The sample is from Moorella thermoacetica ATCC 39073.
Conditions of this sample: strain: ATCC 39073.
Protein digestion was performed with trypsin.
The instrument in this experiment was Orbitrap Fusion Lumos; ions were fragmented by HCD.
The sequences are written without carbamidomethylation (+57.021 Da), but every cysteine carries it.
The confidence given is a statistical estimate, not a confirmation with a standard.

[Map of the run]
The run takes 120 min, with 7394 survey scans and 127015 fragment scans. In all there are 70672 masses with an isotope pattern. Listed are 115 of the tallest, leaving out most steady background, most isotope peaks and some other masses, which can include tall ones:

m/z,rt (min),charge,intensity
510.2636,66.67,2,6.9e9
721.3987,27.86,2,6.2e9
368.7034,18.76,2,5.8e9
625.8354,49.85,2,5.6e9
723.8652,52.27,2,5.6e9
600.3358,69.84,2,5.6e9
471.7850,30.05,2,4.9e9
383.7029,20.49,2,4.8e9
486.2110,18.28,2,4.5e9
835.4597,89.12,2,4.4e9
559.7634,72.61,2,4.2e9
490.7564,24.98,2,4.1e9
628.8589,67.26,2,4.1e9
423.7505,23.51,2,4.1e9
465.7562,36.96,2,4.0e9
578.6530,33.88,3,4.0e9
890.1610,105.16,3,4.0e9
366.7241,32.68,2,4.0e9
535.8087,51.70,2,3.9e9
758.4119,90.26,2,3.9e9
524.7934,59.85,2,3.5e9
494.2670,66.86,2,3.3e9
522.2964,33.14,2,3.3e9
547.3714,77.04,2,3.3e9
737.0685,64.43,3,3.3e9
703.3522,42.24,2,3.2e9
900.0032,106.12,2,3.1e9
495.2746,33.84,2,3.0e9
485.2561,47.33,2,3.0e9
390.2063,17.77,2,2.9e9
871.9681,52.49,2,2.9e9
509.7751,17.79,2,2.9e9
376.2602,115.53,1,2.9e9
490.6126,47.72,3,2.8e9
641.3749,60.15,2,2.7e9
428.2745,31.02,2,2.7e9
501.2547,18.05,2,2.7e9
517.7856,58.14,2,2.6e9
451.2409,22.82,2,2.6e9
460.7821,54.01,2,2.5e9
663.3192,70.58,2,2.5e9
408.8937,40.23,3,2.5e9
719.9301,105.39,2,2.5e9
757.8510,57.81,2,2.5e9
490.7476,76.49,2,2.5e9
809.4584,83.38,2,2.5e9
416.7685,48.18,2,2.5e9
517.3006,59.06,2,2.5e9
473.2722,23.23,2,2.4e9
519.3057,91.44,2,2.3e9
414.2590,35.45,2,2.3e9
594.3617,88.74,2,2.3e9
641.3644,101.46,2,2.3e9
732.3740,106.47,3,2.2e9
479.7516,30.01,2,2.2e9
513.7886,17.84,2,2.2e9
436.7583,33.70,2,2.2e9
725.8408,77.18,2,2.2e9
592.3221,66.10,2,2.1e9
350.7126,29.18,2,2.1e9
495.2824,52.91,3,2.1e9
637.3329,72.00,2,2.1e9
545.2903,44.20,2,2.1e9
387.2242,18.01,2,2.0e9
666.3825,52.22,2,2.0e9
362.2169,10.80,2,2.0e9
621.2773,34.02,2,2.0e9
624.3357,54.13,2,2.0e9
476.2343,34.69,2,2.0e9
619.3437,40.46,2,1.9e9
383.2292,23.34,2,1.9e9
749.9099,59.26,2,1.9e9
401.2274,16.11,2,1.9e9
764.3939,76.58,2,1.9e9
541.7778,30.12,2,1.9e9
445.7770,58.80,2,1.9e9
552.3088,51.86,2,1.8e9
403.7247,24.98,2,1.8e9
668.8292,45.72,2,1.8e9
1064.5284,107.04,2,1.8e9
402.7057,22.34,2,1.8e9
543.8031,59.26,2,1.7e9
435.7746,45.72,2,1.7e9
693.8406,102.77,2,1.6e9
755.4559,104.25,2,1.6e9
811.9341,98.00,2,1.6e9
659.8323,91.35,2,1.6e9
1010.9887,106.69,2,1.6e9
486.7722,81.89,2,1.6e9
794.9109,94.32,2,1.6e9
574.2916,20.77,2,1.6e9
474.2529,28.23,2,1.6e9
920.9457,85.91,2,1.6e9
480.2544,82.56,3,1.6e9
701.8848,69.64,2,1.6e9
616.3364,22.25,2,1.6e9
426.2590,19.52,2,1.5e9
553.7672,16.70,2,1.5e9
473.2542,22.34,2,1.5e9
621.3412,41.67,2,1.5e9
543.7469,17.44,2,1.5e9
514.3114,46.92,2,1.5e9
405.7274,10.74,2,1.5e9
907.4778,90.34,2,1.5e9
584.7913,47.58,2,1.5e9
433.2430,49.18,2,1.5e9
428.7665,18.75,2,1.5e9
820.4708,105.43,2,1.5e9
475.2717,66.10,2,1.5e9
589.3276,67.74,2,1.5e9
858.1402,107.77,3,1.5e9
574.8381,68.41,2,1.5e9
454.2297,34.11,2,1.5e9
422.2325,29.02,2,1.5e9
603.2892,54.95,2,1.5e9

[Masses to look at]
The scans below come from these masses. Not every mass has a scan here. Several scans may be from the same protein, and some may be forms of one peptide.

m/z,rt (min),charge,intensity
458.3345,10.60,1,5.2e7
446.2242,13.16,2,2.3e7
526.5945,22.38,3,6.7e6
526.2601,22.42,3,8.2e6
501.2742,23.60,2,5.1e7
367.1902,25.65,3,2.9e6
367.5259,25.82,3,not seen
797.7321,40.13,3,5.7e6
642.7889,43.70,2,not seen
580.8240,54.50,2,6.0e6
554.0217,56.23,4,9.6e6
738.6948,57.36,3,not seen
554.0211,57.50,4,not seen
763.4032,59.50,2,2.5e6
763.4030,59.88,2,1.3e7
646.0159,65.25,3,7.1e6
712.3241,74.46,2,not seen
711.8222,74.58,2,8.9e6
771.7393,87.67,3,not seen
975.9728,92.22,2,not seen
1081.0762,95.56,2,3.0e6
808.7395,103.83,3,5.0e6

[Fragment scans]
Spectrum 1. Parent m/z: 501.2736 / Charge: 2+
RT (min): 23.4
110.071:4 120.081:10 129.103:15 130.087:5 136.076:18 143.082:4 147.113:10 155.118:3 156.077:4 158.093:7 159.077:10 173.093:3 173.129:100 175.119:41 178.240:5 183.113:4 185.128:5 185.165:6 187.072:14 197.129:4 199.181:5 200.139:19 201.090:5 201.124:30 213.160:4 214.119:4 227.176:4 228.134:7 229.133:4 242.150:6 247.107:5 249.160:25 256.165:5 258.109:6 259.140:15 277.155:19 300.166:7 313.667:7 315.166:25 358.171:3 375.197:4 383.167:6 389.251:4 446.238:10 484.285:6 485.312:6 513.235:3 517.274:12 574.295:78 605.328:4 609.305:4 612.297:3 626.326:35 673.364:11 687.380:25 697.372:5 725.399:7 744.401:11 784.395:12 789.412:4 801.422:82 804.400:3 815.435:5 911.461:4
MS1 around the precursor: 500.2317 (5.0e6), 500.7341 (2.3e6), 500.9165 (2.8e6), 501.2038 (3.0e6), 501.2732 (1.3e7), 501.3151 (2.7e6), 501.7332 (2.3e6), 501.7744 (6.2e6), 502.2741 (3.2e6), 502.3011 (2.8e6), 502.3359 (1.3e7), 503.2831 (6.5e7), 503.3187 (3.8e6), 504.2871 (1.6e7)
Best hit: TVNLGAAAER, 99%
Protein: Probable endonuclease 4 (nfo, Q2RJF1)
Peak annotations: internal AA 143.08, y1-NH3 158.09, a2 173.13, y1 175.12, b2-H2O 183.11, internal NL-CO 200.14, b2 201.12, internal VN 214.12, internal NL 228.13, internal LGA 242.15, y5^2 259.14, b3 315.17, y3-NH3 358.17, y3 375.20, y4 446.24, y5 517.27, y6 574.30, y7 687.38, y8-NH3 784.40, y8 801.42

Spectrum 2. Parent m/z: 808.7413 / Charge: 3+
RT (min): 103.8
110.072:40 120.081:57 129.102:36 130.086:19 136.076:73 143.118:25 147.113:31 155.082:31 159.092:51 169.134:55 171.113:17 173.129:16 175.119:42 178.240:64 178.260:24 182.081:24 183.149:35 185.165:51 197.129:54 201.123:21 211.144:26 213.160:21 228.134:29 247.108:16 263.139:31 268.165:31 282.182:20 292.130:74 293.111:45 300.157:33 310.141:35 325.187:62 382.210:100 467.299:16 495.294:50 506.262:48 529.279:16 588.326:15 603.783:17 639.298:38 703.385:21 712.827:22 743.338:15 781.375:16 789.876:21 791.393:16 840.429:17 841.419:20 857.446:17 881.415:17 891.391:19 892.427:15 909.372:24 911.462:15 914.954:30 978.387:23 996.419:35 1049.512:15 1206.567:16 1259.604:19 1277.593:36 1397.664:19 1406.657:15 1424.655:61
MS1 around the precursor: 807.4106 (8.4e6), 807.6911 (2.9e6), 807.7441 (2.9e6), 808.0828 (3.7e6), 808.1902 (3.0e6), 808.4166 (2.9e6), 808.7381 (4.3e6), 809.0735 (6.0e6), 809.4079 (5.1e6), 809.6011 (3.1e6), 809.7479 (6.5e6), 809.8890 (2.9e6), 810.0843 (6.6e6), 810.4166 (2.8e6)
Best hit: EYGHGDHISPLAFPGLNIPVQY, 90%
Protein: Putative restriction endonuclease domain-containing protein (Moth_0763, Q2RKF8)
Peak annotations: imm. H 110.07, imm. F 120.08, imm. Y 136.08, y1 182.08, internal PGL 268.17, internal PLA 282.18, y2-H2O 292.13, b2 293.11, y2 310.14, internal NIP 325.19, internal PGLN 382.21, internal PGLNI 495.29, y4 506.26, b11^2 603.78, b12^2 639.30, b13^2 712.83, b15^2 789.88, b8-H2O 891.39, b8 909.37, b9 996.42, b20-NH3^2 1049.51, b11 1206.57, b12-H2O 1259.60, b12 1277.59, b13-H2O 1406.66, b13 1424.66

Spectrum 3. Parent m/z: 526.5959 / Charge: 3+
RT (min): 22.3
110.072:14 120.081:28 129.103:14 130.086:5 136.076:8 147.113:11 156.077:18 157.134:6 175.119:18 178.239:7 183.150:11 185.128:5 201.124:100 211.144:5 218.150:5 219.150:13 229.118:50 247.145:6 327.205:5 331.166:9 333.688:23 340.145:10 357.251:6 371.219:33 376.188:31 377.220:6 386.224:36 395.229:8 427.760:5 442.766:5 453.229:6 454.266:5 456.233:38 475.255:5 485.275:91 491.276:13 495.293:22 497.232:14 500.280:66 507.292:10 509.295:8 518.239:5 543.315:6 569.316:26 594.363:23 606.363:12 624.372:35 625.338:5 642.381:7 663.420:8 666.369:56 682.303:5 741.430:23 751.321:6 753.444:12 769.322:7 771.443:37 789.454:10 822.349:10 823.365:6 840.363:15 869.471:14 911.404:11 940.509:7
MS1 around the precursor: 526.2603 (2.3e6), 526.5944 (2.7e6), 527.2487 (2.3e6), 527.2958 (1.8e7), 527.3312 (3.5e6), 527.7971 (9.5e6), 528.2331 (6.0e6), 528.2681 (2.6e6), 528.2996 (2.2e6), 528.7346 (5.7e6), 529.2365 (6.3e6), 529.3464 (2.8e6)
Best hit: AMHLNDSAAPLGSHR picked at isotope +1, 99%
Protein: Probable endonuclease 4 (nfo, Q2RJF1)
Peak annotations: imm. H 110.07, y1 175.12, y6^2 333.69, b3 340.15, b4 453.23, y4 456.23, y5 569.32, y6 666.37, b6 682.30, b7-H2O 751.32, b8 840.36, b9 911.40

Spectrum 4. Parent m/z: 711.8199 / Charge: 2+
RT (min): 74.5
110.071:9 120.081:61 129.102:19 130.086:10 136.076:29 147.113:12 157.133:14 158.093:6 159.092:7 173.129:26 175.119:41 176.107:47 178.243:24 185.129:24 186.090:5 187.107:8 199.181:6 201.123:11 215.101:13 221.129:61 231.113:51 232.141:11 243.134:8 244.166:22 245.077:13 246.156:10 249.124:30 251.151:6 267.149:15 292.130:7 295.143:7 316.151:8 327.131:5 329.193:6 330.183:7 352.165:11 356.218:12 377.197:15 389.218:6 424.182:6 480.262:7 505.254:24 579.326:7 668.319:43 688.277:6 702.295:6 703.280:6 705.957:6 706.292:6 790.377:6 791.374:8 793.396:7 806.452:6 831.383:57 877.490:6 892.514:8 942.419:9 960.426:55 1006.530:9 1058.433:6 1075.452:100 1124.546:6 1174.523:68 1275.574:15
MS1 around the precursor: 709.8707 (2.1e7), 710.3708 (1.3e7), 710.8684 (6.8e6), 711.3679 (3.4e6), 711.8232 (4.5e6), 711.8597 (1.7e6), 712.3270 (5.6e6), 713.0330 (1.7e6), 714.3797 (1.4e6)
Best hit: FTVDEYYQMAR, 99%
Protein: Putative restriction endonuclease domain-containing protein (Moth_0763, Q2RKF8)
Peak annotations: imm. F 120.08, imm. Y 136.08, y1-NH3 158.09, internal TV-CO 173.13, y1 175.12, internal VD-CO 187.11, internal TV 201.12, internal VD 215.10, a2 221.13, b2-H2O 231.11, internal DE 245.08, y2 246.16, b2 249.12, internal YQ 292.13, internal TVD 316.15, b3-H2O 330.18, y3 377.20, y4 505.25, y5 668.32, y6 831.38, y7-H2O 942.42, y7 960.43, y8-NH3 1058.43, y8 1075.45, y9 1174.52, y10 1275.57

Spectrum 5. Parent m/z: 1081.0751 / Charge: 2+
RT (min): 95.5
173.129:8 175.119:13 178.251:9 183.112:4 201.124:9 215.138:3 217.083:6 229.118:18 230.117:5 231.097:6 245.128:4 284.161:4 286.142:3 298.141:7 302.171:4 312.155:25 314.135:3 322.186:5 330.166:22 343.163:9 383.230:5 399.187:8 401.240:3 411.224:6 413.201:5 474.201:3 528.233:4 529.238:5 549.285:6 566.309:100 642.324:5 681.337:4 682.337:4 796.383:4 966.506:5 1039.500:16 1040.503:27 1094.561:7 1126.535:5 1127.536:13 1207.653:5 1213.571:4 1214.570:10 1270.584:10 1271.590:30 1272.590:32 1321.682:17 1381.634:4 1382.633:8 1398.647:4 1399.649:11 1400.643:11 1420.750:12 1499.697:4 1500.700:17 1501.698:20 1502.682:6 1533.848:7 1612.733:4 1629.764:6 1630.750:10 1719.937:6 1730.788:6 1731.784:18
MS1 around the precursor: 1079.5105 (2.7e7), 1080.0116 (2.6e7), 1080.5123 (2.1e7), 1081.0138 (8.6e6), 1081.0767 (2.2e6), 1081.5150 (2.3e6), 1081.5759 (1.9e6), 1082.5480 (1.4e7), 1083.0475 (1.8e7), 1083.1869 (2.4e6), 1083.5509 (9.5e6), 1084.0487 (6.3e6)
Best hit: VNEVWLVNLQTQQVTAYR, 90%
Protein: Putative restriction endonuclease domain-containing protein (Moth_0763, Q2RKF8)
Peak annotations: y1 175.12, b3 343.16, y8 966.51, y9 1094.56, y10 1207.65, y11 1321.68, y12 1420.75, y13 1533.85, y14 1719.94
Looks chimeric with: IDTVTETQGSSPFNDPFFR, 2+, precursor 1079.51. Ions: b2 229.12, y2 322.19, b3 330.17, y4 566.31, y5 681.34, y8 1039.50, y9 1126.54, y10 1213.57, y11 1270.58, y12 1398.65, y13 1499.70

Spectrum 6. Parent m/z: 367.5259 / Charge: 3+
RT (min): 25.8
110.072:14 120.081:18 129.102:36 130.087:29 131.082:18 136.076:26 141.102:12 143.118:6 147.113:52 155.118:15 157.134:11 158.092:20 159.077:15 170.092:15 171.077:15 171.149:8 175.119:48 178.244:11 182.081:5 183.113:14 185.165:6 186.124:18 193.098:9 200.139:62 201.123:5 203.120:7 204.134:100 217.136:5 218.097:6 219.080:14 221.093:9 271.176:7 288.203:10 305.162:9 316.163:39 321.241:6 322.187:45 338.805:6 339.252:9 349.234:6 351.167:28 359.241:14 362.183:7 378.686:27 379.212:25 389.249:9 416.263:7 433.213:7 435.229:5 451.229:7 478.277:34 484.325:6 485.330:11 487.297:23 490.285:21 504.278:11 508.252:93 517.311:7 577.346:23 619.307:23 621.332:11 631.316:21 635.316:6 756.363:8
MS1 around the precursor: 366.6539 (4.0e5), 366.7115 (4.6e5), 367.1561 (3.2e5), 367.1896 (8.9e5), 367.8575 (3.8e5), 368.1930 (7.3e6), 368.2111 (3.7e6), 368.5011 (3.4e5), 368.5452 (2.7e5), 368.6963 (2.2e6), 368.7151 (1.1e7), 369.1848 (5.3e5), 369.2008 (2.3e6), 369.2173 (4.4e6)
Best hit: MVLHDDTLR picked at isotope +1, 99%
Protein: Probable endonuclease 4 (nfo, Q2RJF1)
Peak annotations: imm. H 110.07, y1-NH3 158.09, y1 175.12, y3-H2O^2 186.12, a2 203.12, y2-NH3 271.18, y2 288.20, y6^2 378.69, y3 389.25, y7^2 435.23, y4 504.28, y5 619.31, y6 756.36

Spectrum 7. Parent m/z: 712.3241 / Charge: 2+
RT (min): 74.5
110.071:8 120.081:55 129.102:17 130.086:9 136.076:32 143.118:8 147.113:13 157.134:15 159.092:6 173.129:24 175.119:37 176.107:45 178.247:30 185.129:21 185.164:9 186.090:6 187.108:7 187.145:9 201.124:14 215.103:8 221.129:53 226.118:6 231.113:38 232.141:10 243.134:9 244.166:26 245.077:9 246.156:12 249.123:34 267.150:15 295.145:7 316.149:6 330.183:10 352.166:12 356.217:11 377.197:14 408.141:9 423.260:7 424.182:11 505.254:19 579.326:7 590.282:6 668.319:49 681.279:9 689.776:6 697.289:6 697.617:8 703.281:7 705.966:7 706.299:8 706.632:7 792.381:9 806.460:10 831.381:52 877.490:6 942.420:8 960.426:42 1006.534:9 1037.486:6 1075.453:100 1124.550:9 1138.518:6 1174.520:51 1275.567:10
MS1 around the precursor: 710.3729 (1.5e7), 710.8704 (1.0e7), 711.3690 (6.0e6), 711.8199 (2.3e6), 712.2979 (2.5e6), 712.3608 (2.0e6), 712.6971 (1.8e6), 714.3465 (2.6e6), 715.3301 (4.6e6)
Best hit: FTVDEYYQMAR picked at isotope +1, 99%
Protein: Putative restriction endonuclease domain-containing protein (Moth_0763, Q2RKF8)
Peak annotations: imm. F 120.08, imm. Y 136.08, internal TV-CO 173.13, y1 175.12, internal VD-CO 187.11, internal TV 201.12, internal VD 215.10, a2 221.13, b2-H2O 231.11, internal DE 245.08, y2 246.16, b2 249.12, internal TVD 316.15, b3-H2O 330.18, y3 377.20, internal DEY 408.14, y4 505.25, y5 668.32, y6 831.38, y7-H2O 942.42, y7 960.43, y8 1075.45, y9 1174.52, y10 1275.57

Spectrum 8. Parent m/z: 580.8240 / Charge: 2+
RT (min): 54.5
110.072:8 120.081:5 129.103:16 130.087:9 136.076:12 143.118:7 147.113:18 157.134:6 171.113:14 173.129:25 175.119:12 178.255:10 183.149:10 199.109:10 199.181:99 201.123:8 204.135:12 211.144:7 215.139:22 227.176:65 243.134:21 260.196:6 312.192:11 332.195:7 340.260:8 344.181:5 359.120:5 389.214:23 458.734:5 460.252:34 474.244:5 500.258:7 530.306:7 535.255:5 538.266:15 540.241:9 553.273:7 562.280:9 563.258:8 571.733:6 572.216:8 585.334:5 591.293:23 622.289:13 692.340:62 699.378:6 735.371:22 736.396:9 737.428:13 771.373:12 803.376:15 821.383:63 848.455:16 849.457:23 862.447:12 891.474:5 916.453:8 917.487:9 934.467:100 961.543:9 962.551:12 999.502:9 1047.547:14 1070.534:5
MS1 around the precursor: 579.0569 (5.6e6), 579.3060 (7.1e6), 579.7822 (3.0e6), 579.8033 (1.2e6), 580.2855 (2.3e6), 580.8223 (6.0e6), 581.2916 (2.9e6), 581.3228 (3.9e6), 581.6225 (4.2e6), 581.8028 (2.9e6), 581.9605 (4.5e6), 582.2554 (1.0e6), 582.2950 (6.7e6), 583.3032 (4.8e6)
Best hit: LLLETMAGQGK, 99%
Protein: Probable endonuclease 4 (nfo, Q2RJF1)
Peak annotations: y1-H2O 129.10, y1-NH3 130.09, y1 147.11, a2 199.18, y2 204.14, internal LE-CO 215.14, b2 227.18, internal LE 243.13, y3 332.20, b3 340.26, internal LET 344.18, y4 389.21, y9-H2O^2 458.73, y5 460.25, y6 591.29, y7 692.34, y8-H2O 803.38, y8 821.38, y9-H2O 916.45, y9 934.47, y10 1047.55

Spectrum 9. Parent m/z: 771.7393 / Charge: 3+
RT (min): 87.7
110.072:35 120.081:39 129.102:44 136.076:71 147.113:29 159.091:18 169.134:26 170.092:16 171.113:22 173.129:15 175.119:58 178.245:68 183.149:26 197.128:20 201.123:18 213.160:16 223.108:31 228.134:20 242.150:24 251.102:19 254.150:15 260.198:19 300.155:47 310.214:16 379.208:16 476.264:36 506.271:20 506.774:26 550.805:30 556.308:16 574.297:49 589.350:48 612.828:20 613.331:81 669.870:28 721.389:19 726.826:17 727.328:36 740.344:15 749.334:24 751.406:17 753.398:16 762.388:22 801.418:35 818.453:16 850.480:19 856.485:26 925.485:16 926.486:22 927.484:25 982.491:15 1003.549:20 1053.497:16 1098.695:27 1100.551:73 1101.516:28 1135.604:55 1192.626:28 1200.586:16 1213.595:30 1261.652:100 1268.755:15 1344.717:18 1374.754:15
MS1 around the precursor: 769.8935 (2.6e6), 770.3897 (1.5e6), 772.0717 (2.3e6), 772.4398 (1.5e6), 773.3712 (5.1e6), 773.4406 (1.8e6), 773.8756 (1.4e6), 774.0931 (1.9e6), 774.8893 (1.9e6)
Best hit: ADLYPIAGHLPYTVNLGAAAER picked at isotope +1, 90%
Protein: Probable endonuclease 4 (nfo, Q2RJF1)
Peak annotations: imm. H 110.07, imm. Y 136.08, y1 175.12, internal IAG 242.15, b3 300.16, internal IAGH 379.21, internal PIAGH 476.26, y6 574.30, internal PIAGHL 589.35, b8 801.42, y18^2 925.49, y12 1261.65, y13 1374.75

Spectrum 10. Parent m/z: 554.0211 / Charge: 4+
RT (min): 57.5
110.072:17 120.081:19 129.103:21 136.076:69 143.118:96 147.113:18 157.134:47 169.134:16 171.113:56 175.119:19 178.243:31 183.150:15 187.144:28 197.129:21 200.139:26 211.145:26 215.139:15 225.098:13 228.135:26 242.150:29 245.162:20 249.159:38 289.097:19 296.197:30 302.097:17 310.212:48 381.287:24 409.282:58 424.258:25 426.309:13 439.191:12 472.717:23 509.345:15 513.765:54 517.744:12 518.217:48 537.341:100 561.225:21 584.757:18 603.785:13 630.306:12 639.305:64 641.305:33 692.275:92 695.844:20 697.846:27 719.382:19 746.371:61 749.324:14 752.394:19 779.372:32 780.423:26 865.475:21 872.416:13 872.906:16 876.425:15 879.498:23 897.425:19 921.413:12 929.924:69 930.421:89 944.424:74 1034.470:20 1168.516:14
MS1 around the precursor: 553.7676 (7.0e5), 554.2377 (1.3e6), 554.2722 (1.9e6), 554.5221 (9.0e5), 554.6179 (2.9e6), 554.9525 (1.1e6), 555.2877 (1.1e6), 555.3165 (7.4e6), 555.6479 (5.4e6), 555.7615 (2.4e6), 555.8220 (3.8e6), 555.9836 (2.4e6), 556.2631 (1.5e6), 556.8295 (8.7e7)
Best hit: VAAIDGEYLISHPGHYEGER, 99%
Protein: Probable endonuclease 4 (nfo, Q2RJF1)
Peak annotations: imm. H 110.07, imm. Y 136.08, a2 143.12, b2 171.11, y1 175.12, b3 242.15, internal DGE 302.10, y8^2 472.72, y10^2 584.76, y11^2 641.31, y12^2 697.85, y13^2 779.37, y15^2 872.42, y16-NH3^2 921.41, y16^2 929.92, y16^2 isotope 930.42, y8 944.42, y10 1168.52

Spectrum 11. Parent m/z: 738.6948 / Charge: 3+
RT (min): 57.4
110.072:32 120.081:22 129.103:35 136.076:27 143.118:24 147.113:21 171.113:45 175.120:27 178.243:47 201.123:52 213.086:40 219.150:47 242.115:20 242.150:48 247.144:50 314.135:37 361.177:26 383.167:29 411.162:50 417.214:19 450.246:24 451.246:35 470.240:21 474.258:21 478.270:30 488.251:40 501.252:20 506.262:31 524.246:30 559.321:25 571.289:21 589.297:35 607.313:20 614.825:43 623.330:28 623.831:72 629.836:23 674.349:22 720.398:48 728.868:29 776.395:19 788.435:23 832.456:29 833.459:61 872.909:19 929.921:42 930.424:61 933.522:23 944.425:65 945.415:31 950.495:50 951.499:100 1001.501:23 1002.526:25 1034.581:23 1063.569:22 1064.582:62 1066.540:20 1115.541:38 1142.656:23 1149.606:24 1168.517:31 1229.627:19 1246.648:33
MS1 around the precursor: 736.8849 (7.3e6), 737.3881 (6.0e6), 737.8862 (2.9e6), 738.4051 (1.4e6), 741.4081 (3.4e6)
Best hit: VAAIDGEYLISHPGHYEGER picked at isotope +1, 90%
Protein: Probable endonuclease 4 (nfo, Q2RJF1)
Peak annotations: imm. H 110.07, imm. Y 136.08, a2 143.12, b2 171.11, y1 175.12, b3 242.15, y16^2 929.92, y16^2 isotope 930.42, y8 944.43, y10 1168.52

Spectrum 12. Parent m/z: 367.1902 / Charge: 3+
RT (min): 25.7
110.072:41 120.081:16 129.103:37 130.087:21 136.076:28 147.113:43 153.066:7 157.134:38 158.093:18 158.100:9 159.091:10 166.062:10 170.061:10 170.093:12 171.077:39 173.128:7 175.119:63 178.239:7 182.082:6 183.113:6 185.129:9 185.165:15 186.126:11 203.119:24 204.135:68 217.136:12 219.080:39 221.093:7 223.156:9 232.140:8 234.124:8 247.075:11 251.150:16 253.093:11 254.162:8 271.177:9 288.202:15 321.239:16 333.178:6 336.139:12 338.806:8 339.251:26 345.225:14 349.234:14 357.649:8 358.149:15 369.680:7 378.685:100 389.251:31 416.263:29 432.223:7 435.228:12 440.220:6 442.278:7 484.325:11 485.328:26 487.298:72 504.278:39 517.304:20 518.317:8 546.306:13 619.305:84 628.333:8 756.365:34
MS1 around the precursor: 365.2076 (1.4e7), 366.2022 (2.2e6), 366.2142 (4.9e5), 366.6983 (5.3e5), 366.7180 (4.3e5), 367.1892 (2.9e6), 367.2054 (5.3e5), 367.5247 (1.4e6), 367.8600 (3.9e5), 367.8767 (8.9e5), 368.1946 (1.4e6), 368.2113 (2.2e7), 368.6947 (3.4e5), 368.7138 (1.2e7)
Best hit: MVLHDDTLR, 99%
Protein: Probable endonuclease 4 (nfo, Q2RJF1)
Peak annotations: imm. H 110.07, y1-NH3 158.09, y1 175.12, y3-H2O^2 186.13, a2 203.12, y2-NH3 271.18, y2 288.20, y6-H2O^2 369.68, y6^2 378.69, y3 389.25, y7^2 435.23, y4 504.28, y5 619.31, y6 756.37

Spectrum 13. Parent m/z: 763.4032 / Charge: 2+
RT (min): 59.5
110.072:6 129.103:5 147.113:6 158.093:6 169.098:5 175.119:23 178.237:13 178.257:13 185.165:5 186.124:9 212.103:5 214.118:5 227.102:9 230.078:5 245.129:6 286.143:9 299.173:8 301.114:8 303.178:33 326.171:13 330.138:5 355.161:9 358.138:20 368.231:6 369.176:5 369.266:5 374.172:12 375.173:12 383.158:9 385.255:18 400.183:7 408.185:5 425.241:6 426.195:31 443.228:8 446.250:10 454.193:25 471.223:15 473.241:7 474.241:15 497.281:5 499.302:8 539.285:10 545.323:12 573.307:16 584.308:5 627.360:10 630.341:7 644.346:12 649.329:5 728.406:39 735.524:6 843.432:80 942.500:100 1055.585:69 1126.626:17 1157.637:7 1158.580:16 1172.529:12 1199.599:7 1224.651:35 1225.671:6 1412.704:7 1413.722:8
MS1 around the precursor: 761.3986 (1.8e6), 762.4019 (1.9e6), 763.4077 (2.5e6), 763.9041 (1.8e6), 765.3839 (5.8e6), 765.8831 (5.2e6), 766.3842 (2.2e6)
Best hit: IGDNALVDTQNPLR, 99%
Protein: Putative restriction endonuclease domain-containing protein (Moth_0763, Q2RKF8)
Peak annotations: y1-NH3 158.09, y1 175.12, internal NP 212.10, internal DN 230.08, b3 286.14, internal NAL 299.17, internal DNA 301.11, internal GDNA 358.14, y3-NH3 368.23, b4-NH3 383.16, y3 385.26, b4 400.18, a5 443.23, b5-NH3 454.19, b5 471.22, y4 499.30, b6 584.31, y5 627.36, y6 728.41, y7 843.43, y8 942.50, y9 1055.59, y10 1126.63, y13 1412.70

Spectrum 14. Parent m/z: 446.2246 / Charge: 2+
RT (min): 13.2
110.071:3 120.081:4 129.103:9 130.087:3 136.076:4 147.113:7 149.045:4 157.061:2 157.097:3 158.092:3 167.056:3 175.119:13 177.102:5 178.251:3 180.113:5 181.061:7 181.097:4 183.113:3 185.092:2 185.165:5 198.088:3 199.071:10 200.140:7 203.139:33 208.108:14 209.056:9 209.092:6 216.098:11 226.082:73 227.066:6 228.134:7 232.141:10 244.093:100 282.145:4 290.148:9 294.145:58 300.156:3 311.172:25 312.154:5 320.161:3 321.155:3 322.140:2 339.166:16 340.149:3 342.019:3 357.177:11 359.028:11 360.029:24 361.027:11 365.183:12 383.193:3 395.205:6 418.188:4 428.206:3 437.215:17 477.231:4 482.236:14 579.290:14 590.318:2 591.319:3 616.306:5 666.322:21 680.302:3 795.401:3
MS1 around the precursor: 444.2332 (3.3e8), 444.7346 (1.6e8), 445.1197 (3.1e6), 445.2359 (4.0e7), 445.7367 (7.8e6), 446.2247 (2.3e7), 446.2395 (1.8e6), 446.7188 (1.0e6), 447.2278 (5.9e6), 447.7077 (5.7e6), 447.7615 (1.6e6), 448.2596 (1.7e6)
Best hit: QPSPSGYR, 90%
Protein: Putative restriction endonuclease domain-containing protein (Moth_0763, Q2RKF8)
Peak annotations: imm. Y 136.08, y1-NH3 158.09, y1 175.12, b2-H2O 208.11, b2-NH3 209.09, y5^2 290.15, y2-NH3 321.16, y3 395.21, precursor-H2O^2 437.22, y4 482.24, y5 579.29, y6 666.32

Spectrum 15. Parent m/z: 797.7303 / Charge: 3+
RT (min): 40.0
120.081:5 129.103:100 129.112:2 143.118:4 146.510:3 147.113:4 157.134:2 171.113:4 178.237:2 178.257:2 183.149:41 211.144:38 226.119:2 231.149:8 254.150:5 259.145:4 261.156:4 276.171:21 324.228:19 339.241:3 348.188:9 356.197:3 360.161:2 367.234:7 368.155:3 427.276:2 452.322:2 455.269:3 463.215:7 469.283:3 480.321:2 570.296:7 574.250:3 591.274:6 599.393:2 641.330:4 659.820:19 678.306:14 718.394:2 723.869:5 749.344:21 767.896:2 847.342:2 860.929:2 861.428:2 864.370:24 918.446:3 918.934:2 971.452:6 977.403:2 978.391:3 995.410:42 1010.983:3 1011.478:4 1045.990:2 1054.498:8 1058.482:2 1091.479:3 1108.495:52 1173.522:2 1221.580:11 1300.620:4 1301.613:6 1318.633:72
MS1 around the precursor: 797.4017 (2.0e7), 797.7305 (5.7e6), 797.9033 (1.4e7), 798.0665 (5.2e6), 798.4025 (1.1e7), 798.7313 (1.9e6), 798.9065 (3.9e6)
Best hit: unknown

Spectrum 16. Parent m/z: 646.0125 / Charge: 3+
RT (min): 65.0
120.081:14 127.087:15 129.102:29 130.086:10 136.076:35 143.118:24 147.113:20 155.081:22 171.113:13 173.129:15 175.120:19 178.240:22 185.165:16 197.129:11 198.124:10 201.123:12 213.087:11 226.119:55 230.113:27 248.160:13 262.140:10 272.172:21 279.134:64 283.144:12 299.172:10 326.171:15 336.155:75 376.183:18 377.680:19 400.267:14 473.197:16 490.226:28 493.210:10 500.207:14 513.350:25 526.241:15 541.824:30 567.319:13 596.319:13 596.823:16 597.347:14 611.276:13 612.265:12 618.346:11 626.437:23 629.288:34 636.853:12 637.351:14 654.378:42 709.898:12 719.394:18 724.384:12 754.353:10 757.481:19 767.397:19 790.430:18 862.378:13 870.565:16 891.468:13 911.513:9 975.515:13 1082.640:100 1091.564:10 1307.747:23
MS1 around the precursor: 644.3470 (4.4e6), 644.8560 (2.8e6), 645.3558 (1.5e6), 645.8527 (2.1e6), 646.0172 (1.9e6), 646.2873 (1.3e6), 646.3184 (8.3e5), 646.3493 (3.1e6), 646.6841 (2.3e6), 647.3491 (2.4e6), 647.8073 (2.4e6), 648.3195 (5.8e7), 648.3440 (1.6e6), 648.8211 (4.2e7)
Best hit: LGQNSEPQPDLMLLKPR, 90%
Protein: Putative restriction endonuclease domain-containing protein (Moth_0763, Q2RKF8)
Peak annotations: a2 143.12, b2 171.11, y1 175.12, y2 272.17, b3 299.17, internal PDL 326.17, y3 400.27, y4 513.35, y9^2 541.82, y10-NH3^2 597.35, b6-H2O 611.28, b6-NH3 612.27, y5 626.44, b6 629.29, y11^2 654.38, y12-H2O^2 709.90, y6 757.48, y7 870.57, y9 1082.64, y11 1307.75

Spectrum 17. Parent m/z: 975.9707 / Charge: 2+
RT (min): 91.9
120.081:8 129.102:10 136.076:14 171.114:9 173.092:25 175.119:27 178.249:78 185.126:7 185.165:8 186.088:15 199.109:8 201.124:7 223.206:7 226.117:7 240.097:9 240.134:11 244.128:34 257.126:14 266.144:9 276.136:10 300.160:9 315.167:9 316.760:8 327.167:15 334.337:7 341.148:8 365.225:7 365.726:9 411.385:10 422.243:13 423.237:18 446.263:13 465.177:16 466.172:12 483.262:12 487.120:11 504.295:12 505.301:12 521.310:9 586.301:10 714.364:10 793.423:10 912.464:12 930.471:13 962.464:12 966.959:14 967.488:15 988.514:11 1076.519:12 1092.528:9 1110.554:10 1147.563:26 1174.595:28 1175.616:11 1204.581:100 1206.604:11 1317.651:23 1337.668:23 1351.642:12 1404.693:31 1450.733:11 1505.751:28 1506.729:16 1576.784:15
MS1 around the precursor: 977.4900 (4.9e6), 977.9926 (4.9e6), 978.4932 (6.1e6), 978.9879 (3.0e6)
Best hit: TAAMATSIGANTFQYFTR, 99%
Protein: Probable endonuclease 4 (nfo, Q2RJF1)
Peak annotations: imm. F 120.08, imm. Y 136.08, internal IG 171.11, b2 173.09, y1 175.12, internal AN 186.09, internal SI 201.12, b3-H2O 226.12, b3 244.13, internal FQ 276.14, y3 423.24, y4 586.30, y5 714.36, y7 962.46, precursor-H2O^2 966.96, y8 1076.52, y9 1147.56, y10 1204.58, y11 1317.65, y12 1404.69, y13 1505.75, y14 1576.78

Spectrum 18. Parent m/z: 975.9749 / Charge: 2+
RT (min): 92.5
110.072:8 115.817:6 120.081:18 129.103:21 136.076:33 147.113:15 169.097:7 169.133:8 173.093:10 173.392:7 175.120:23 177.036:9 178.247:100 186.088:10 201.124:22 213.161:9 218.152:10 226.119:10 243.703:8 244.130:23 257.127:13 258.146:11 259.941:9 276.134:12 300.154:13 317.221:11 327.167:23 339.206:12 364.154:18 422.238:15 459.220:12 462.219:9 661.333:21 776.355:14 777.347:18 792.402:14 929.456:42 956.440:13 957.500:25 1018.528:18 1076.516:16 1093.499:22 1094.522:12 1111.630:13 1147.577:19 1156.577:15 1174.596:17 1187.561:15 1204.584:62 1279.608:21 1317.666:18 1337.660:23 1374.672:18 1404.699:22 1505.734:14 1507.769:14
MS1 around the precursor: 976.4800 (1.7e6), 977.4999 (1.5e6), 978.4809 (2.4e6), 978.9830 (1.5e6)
Same precursor as scan 17. Recurring here: scan 17's b2, b3, y1, y8, y10, y11, y12 and y13.
Best hit: TAAMATSIGANTFQYFTR, 90%
Protein: Probable endonuclease 4 (nfo, Q2RJF1)
Peak annotations: imm. F 120.08, imm. Y 136.08, b2 173.09, y1 175.12, b3-H2O 226.12, b3 244.13, internal SIG 258.15, y8 1076.52, y10-NH3 1187.56, y10 1204.58, y11 1317.67, y12 1404.70, y13 1505.73

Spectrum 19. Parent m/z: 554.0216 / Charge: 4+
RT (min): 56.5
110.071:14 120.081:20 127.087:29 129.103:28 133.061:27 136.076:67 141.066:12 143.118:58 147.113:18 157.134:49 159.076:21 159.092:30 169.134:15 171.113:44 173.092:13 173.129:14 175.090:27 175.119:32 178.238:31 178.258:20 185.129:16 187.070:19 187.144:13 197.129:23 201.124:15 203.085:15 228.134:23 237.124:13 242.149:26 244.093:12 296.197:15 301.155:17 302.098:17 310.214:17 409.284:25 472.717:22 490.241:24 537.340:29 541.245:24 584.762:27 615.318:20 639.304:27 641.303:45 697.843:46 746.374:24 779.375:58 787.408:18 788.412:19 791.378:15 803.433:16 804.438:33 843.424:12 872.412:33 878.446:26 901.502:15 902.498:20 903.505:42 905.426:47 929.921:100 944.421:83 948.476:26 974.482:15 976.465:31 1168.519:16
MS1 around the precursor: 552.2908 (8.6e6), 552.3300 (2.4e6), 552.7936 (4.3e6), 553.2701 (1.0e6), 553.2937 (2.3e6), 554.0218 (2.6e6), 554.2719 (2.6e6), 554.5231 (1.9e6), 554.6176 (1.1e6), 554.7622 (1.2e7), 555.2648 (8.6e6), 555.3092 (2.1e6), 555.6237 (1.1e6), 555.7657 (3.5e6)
The same precursor as scan 10. Recurring here: that scan's y8^2, y10, y10^2, y11^2, y12^2, y13^2, y15^2 and y16^2.
Best hit: VAAIDGEYLISHPGHYEGER, 99%
Protein: Probable endonuclease 4 (nfo, Q2RJF1)
Peak annotations: imm. H 110.07, imm. Y 136.08, a2 143.12, b2 171.11, y1 175.12, b3 242.15, internal DGE 302.10, y8^2 472.72, y9^2 541.25, y10^2 584.76, y11^2 641.30, y12^2 697.84, y13^2 779.38, y15^2 872.41, y16^2 929.92, y8 944.42, y10 1168.52

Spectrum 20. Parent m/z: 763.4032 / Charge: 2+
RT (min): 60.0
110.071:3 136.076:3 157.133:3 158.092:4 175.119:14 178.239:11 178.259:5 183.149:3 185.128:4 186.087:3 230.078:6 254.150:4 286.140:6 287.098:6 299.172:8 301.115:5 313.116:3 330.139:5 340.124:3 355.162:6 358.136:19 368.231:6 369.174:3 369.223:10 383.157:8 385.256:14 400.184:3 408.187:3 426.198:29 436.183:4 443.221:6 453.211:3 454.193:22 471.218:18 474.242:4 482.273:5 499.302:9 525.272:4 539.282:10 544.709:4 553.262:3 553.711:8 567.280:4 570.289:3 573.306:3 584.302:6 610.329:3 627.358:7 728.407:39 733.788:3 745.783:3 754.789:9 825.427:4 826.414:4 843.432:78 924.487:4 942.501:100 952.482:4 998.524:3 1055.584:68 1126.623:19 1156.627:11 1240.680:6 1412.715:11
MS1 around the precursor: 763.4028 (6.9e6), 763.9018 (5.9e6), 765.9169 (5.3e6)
The same precursor as scan 13 and at about the same time. The peaks in common include scan 13's y4, y5, y6, y7, y8, y9, y10 and y13.
Best hit: IGDNALVDTQNPLR, 99%
Protein: Putative restriction endonuclease domain-containing protein (Moth_0763, Q2RKF8)
Peak annotations: internal AL-CO 157.13, y1-NH3 158.09, y1 175.12, internal AL 185.13, internal NA 186.09, internal DN 230.08, b3 286.14, internal GDN 287.10, internal NAL 299.17, internal DNA 301.12, internal GDNA 358.14, y3-NH3 368.23, b4-NH3 383.16, y3 385.26, b4 400.18, b5-H2O 453.21, b5-NH3 454.19, b5 471.22, y4-NH3 482.27, y4 499.30, b6-NH3 567.28, b6 584.30, y5-NH3 610.33, y5 627.36, y6 728.41, y7-H2O 825.43, y7-NH3 826.41, y7 843.43, y8-H2O 924.49, y8 942.50, y9 1055.58, y10 1126.62, y13 1412.72

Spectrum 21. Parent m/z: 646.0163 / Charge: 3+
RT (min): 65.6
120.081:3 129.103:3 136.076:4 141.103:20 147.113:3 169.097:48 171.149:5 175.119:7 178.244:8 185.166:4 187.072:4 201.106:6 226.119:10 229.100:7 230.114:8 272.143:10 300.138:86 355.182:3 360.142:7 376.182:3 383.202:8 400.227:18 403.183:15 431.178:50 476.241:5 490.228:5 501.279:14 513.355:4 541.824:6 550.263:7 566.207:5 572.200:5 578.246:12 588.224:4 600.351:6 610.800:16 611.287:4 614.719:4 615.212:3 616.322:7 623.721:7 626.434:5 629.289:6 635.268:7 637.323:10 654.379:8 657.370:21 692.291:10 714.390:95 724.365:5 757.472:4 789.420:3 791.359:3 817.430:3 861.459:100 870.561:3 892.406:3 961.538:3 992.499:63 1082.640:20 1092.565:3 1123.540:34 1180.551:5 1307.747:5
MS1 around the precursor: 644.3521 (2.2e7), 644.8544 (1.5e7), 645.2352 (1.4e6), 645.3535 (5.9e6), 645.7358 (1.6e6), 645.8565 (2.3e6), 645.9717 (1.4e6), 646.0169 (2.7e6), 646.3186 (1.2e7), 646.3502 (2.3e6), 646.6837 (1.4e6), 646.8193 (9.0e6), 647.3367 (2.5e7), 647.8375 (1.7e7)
Same precursor as scan 16. Recurring here: that scan's y4, y5, y6, y7, y9, y9^2, y11 and y11^2.
Best hit: LGQNSEPQPDLMLLKPR, 90%
Protein: Putative restriction endonuclease domain-containing protein (Moth_0763, Q2RKF8)
Peak annotations: y1 175.12, y4 513.36, y9^2 541.82, y5 626.43, b6 629.29, y11^2 654.38, y6 757.47, y7 870.56, y9 1082.64, y11 1307.75

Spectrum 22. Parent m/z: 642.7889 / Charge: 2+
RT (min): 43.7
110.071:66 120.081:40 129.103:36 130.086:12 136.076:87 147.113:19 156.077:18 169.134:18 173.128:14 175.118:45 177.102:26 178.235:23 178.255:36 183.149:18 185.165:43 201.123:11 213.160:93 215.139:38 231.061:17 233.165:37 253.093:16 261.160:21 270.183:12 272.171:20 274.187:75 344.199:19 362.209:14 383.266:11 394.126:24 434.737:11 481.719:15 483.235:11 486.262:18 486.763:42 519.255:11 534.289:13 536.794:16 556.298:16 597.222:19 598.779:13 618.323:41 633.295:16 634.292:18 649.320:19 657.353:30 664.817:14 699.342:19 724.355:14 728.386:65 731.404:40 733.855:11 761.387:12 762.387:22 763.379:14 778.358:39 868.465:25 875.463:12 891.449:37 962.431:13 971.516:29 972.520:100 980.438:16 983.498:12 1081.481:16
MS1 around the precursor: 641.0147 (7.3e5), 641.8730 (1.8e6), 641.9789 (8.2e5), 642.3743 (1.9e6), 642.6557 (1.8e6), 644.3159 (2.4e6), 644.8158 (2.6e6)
Best hit: DDYYATFHPR, 99%
Protein: Putative restriction endonuclease domain-containing protein (Moth_0763, Q2RKF8)
Peak annotations: imm. H 110.07, imm. F 120.08, imm. Y 136.08, y1 175.12, b2 231.06, y2 272.17, b3 394.13, internal TFHP 483.24, y4 556.30, y5 657.35, y6 728.39, y7 891.45

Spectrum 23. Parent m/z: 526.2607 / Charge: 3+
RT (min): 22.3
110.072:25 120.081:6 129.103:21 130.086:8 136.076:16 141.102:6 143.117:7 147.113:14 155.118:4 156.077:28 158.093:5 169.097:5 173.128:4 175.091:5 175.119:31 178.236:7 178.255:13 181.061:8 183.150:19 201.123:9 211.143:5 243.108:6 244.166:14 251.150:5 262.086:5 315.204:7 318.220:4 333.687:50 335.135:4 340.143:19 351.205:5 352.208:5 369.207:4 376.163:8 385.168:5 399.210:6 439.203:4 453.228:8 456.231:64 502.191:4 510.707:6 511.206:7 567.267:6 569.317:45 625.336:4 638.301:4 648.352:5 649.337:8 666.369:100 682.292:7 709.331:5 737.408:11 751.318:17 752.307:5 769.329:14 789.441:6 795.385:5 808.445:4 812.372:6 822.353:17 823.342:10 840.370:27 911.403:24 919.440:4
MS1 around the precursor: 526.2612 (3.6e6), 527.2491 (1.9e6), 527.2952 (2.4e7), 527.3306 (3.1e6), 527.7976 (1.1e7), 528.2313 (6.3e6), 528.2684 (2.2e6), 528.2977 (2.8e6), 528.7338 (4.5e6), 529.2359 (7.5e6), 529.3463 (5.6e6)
Best hit: AMHLNDSAAPLGSHR, 99%
Protein: Probable endonuclease 4 (nfo, Q2RJF1)
Peak annotations: imm. H 110.07, internal AP-CO 141.10, y1-NH3 158.09, internal AP 169.10, a2 175.09, y1 175.12, internal PL-CO 183.15, internal PL 211.14, internal HL 251.15, y6^2 333.69, b3 340.14, y7^2 369.21, b7-H2O^2 376.16, b7^2 385.17, y3 399.21, y4-NH3 439.20, b4 453.23, y4 456.23, b5 567.27, y5 569.32, y6-H2O 648.35, y6-NH3 649.34, y6 666.37, b6 682.29, y7 737.41, b7-H2O 751.32, b7-NH3 752.31, b7 769.33, y8 808.45, a8 812.37, b8-H2O 822.35, b8-NH3 823.34, b8 840.37, b9 911.40

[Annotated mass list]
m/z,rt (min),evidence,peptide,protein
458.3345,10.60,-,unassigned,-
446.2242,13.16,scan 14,QPSPSGYR,Putative restriction endonuclease domain-containing protein (Q2RKF8)
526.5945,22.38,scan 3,AMHLNDSAAPLGSHR picked at isotope +1,nfo
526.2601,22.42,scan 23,AMHLNDSAAPLGSHR,nfo
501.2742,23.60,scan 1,TVNLGAAAER,nfo
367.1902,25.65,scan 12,MVLHDDTLR,nfo
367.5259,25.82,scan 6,MVLHDDTLR picked at isotope +1,nfo
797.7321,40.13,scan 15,unassigned,-
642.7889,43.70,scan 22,DDYYATFHPR,Putative restriction endonuclease domain-containing protein (Q2RKF8)
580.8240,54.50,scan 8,LLLETMAGQGK,nfo
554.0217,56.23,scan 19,VAAIDGEYLISHPGHYEGER,nfo
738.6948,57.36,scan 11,VAAIDGEYLISHPGHYEGER picked at isotope +1,nfo
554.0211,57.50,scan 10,VAAIDGEYLISHPGHYEGER,nfo
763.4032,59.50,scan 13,IGDNALVDTQNPLR,Putative restriction endonuclease domain-containing protein (Q2RKF8)
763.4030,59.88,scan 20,IGDNALVDTQNPLR,Putative restriction endonuclease domain-containing protein (Q2RKF8)
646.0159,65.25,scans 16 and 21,LGQNSEPQPDLMLLKPR,Putative restriction endonuclease domain-containing protein (Q2RKF8)
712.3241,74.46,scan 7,FTVDEYYQMAR picked at isotope +1,Putative restriction endonuclease domain-containing protein (Q2RKF8)
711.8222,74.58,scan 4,FTVDEYYQMAR,Putative restriction endonuclease domain-containing protein (Q2RKF8)
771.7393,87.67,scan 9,ADLYPIAGHLPYTVNLGAAAER picked at isotope +1,nfo
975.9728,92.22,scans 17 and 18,TAAMATSIGANTFQYFTR,nfo
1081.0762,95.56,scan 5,VNEVWLVNLQTQQVTAYR,Putative restriction endonuclease domain-containing protein (Q2RKF8)
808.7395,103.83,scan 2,EYGHGDHISPLAFPGLNIPVQY,Putative restriction endonuclease domain-containing protein (Q2RKF8)

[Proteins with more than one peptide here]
- Scans 1, 3, 6, 8, 9, 10, 11, 12, 17, 18, 19 and 23: 7 peptides of Probable endonuclease 4 (nfo, Q2RJF1). These scans cover residues 16-33, 58-79, 86-114, 139-149 and 210-224 of its 279 residues.
- Scans 2, 4, 5, 7, 13, 14, 16, 20, 21 and 22: 7 peptides of Putative restriction endonuclease domain-containing protein (Moth_0763, Q2RKF8). These scans cover residues 11-21, 63-103, 134-159 and 163-184 of its 189 residues.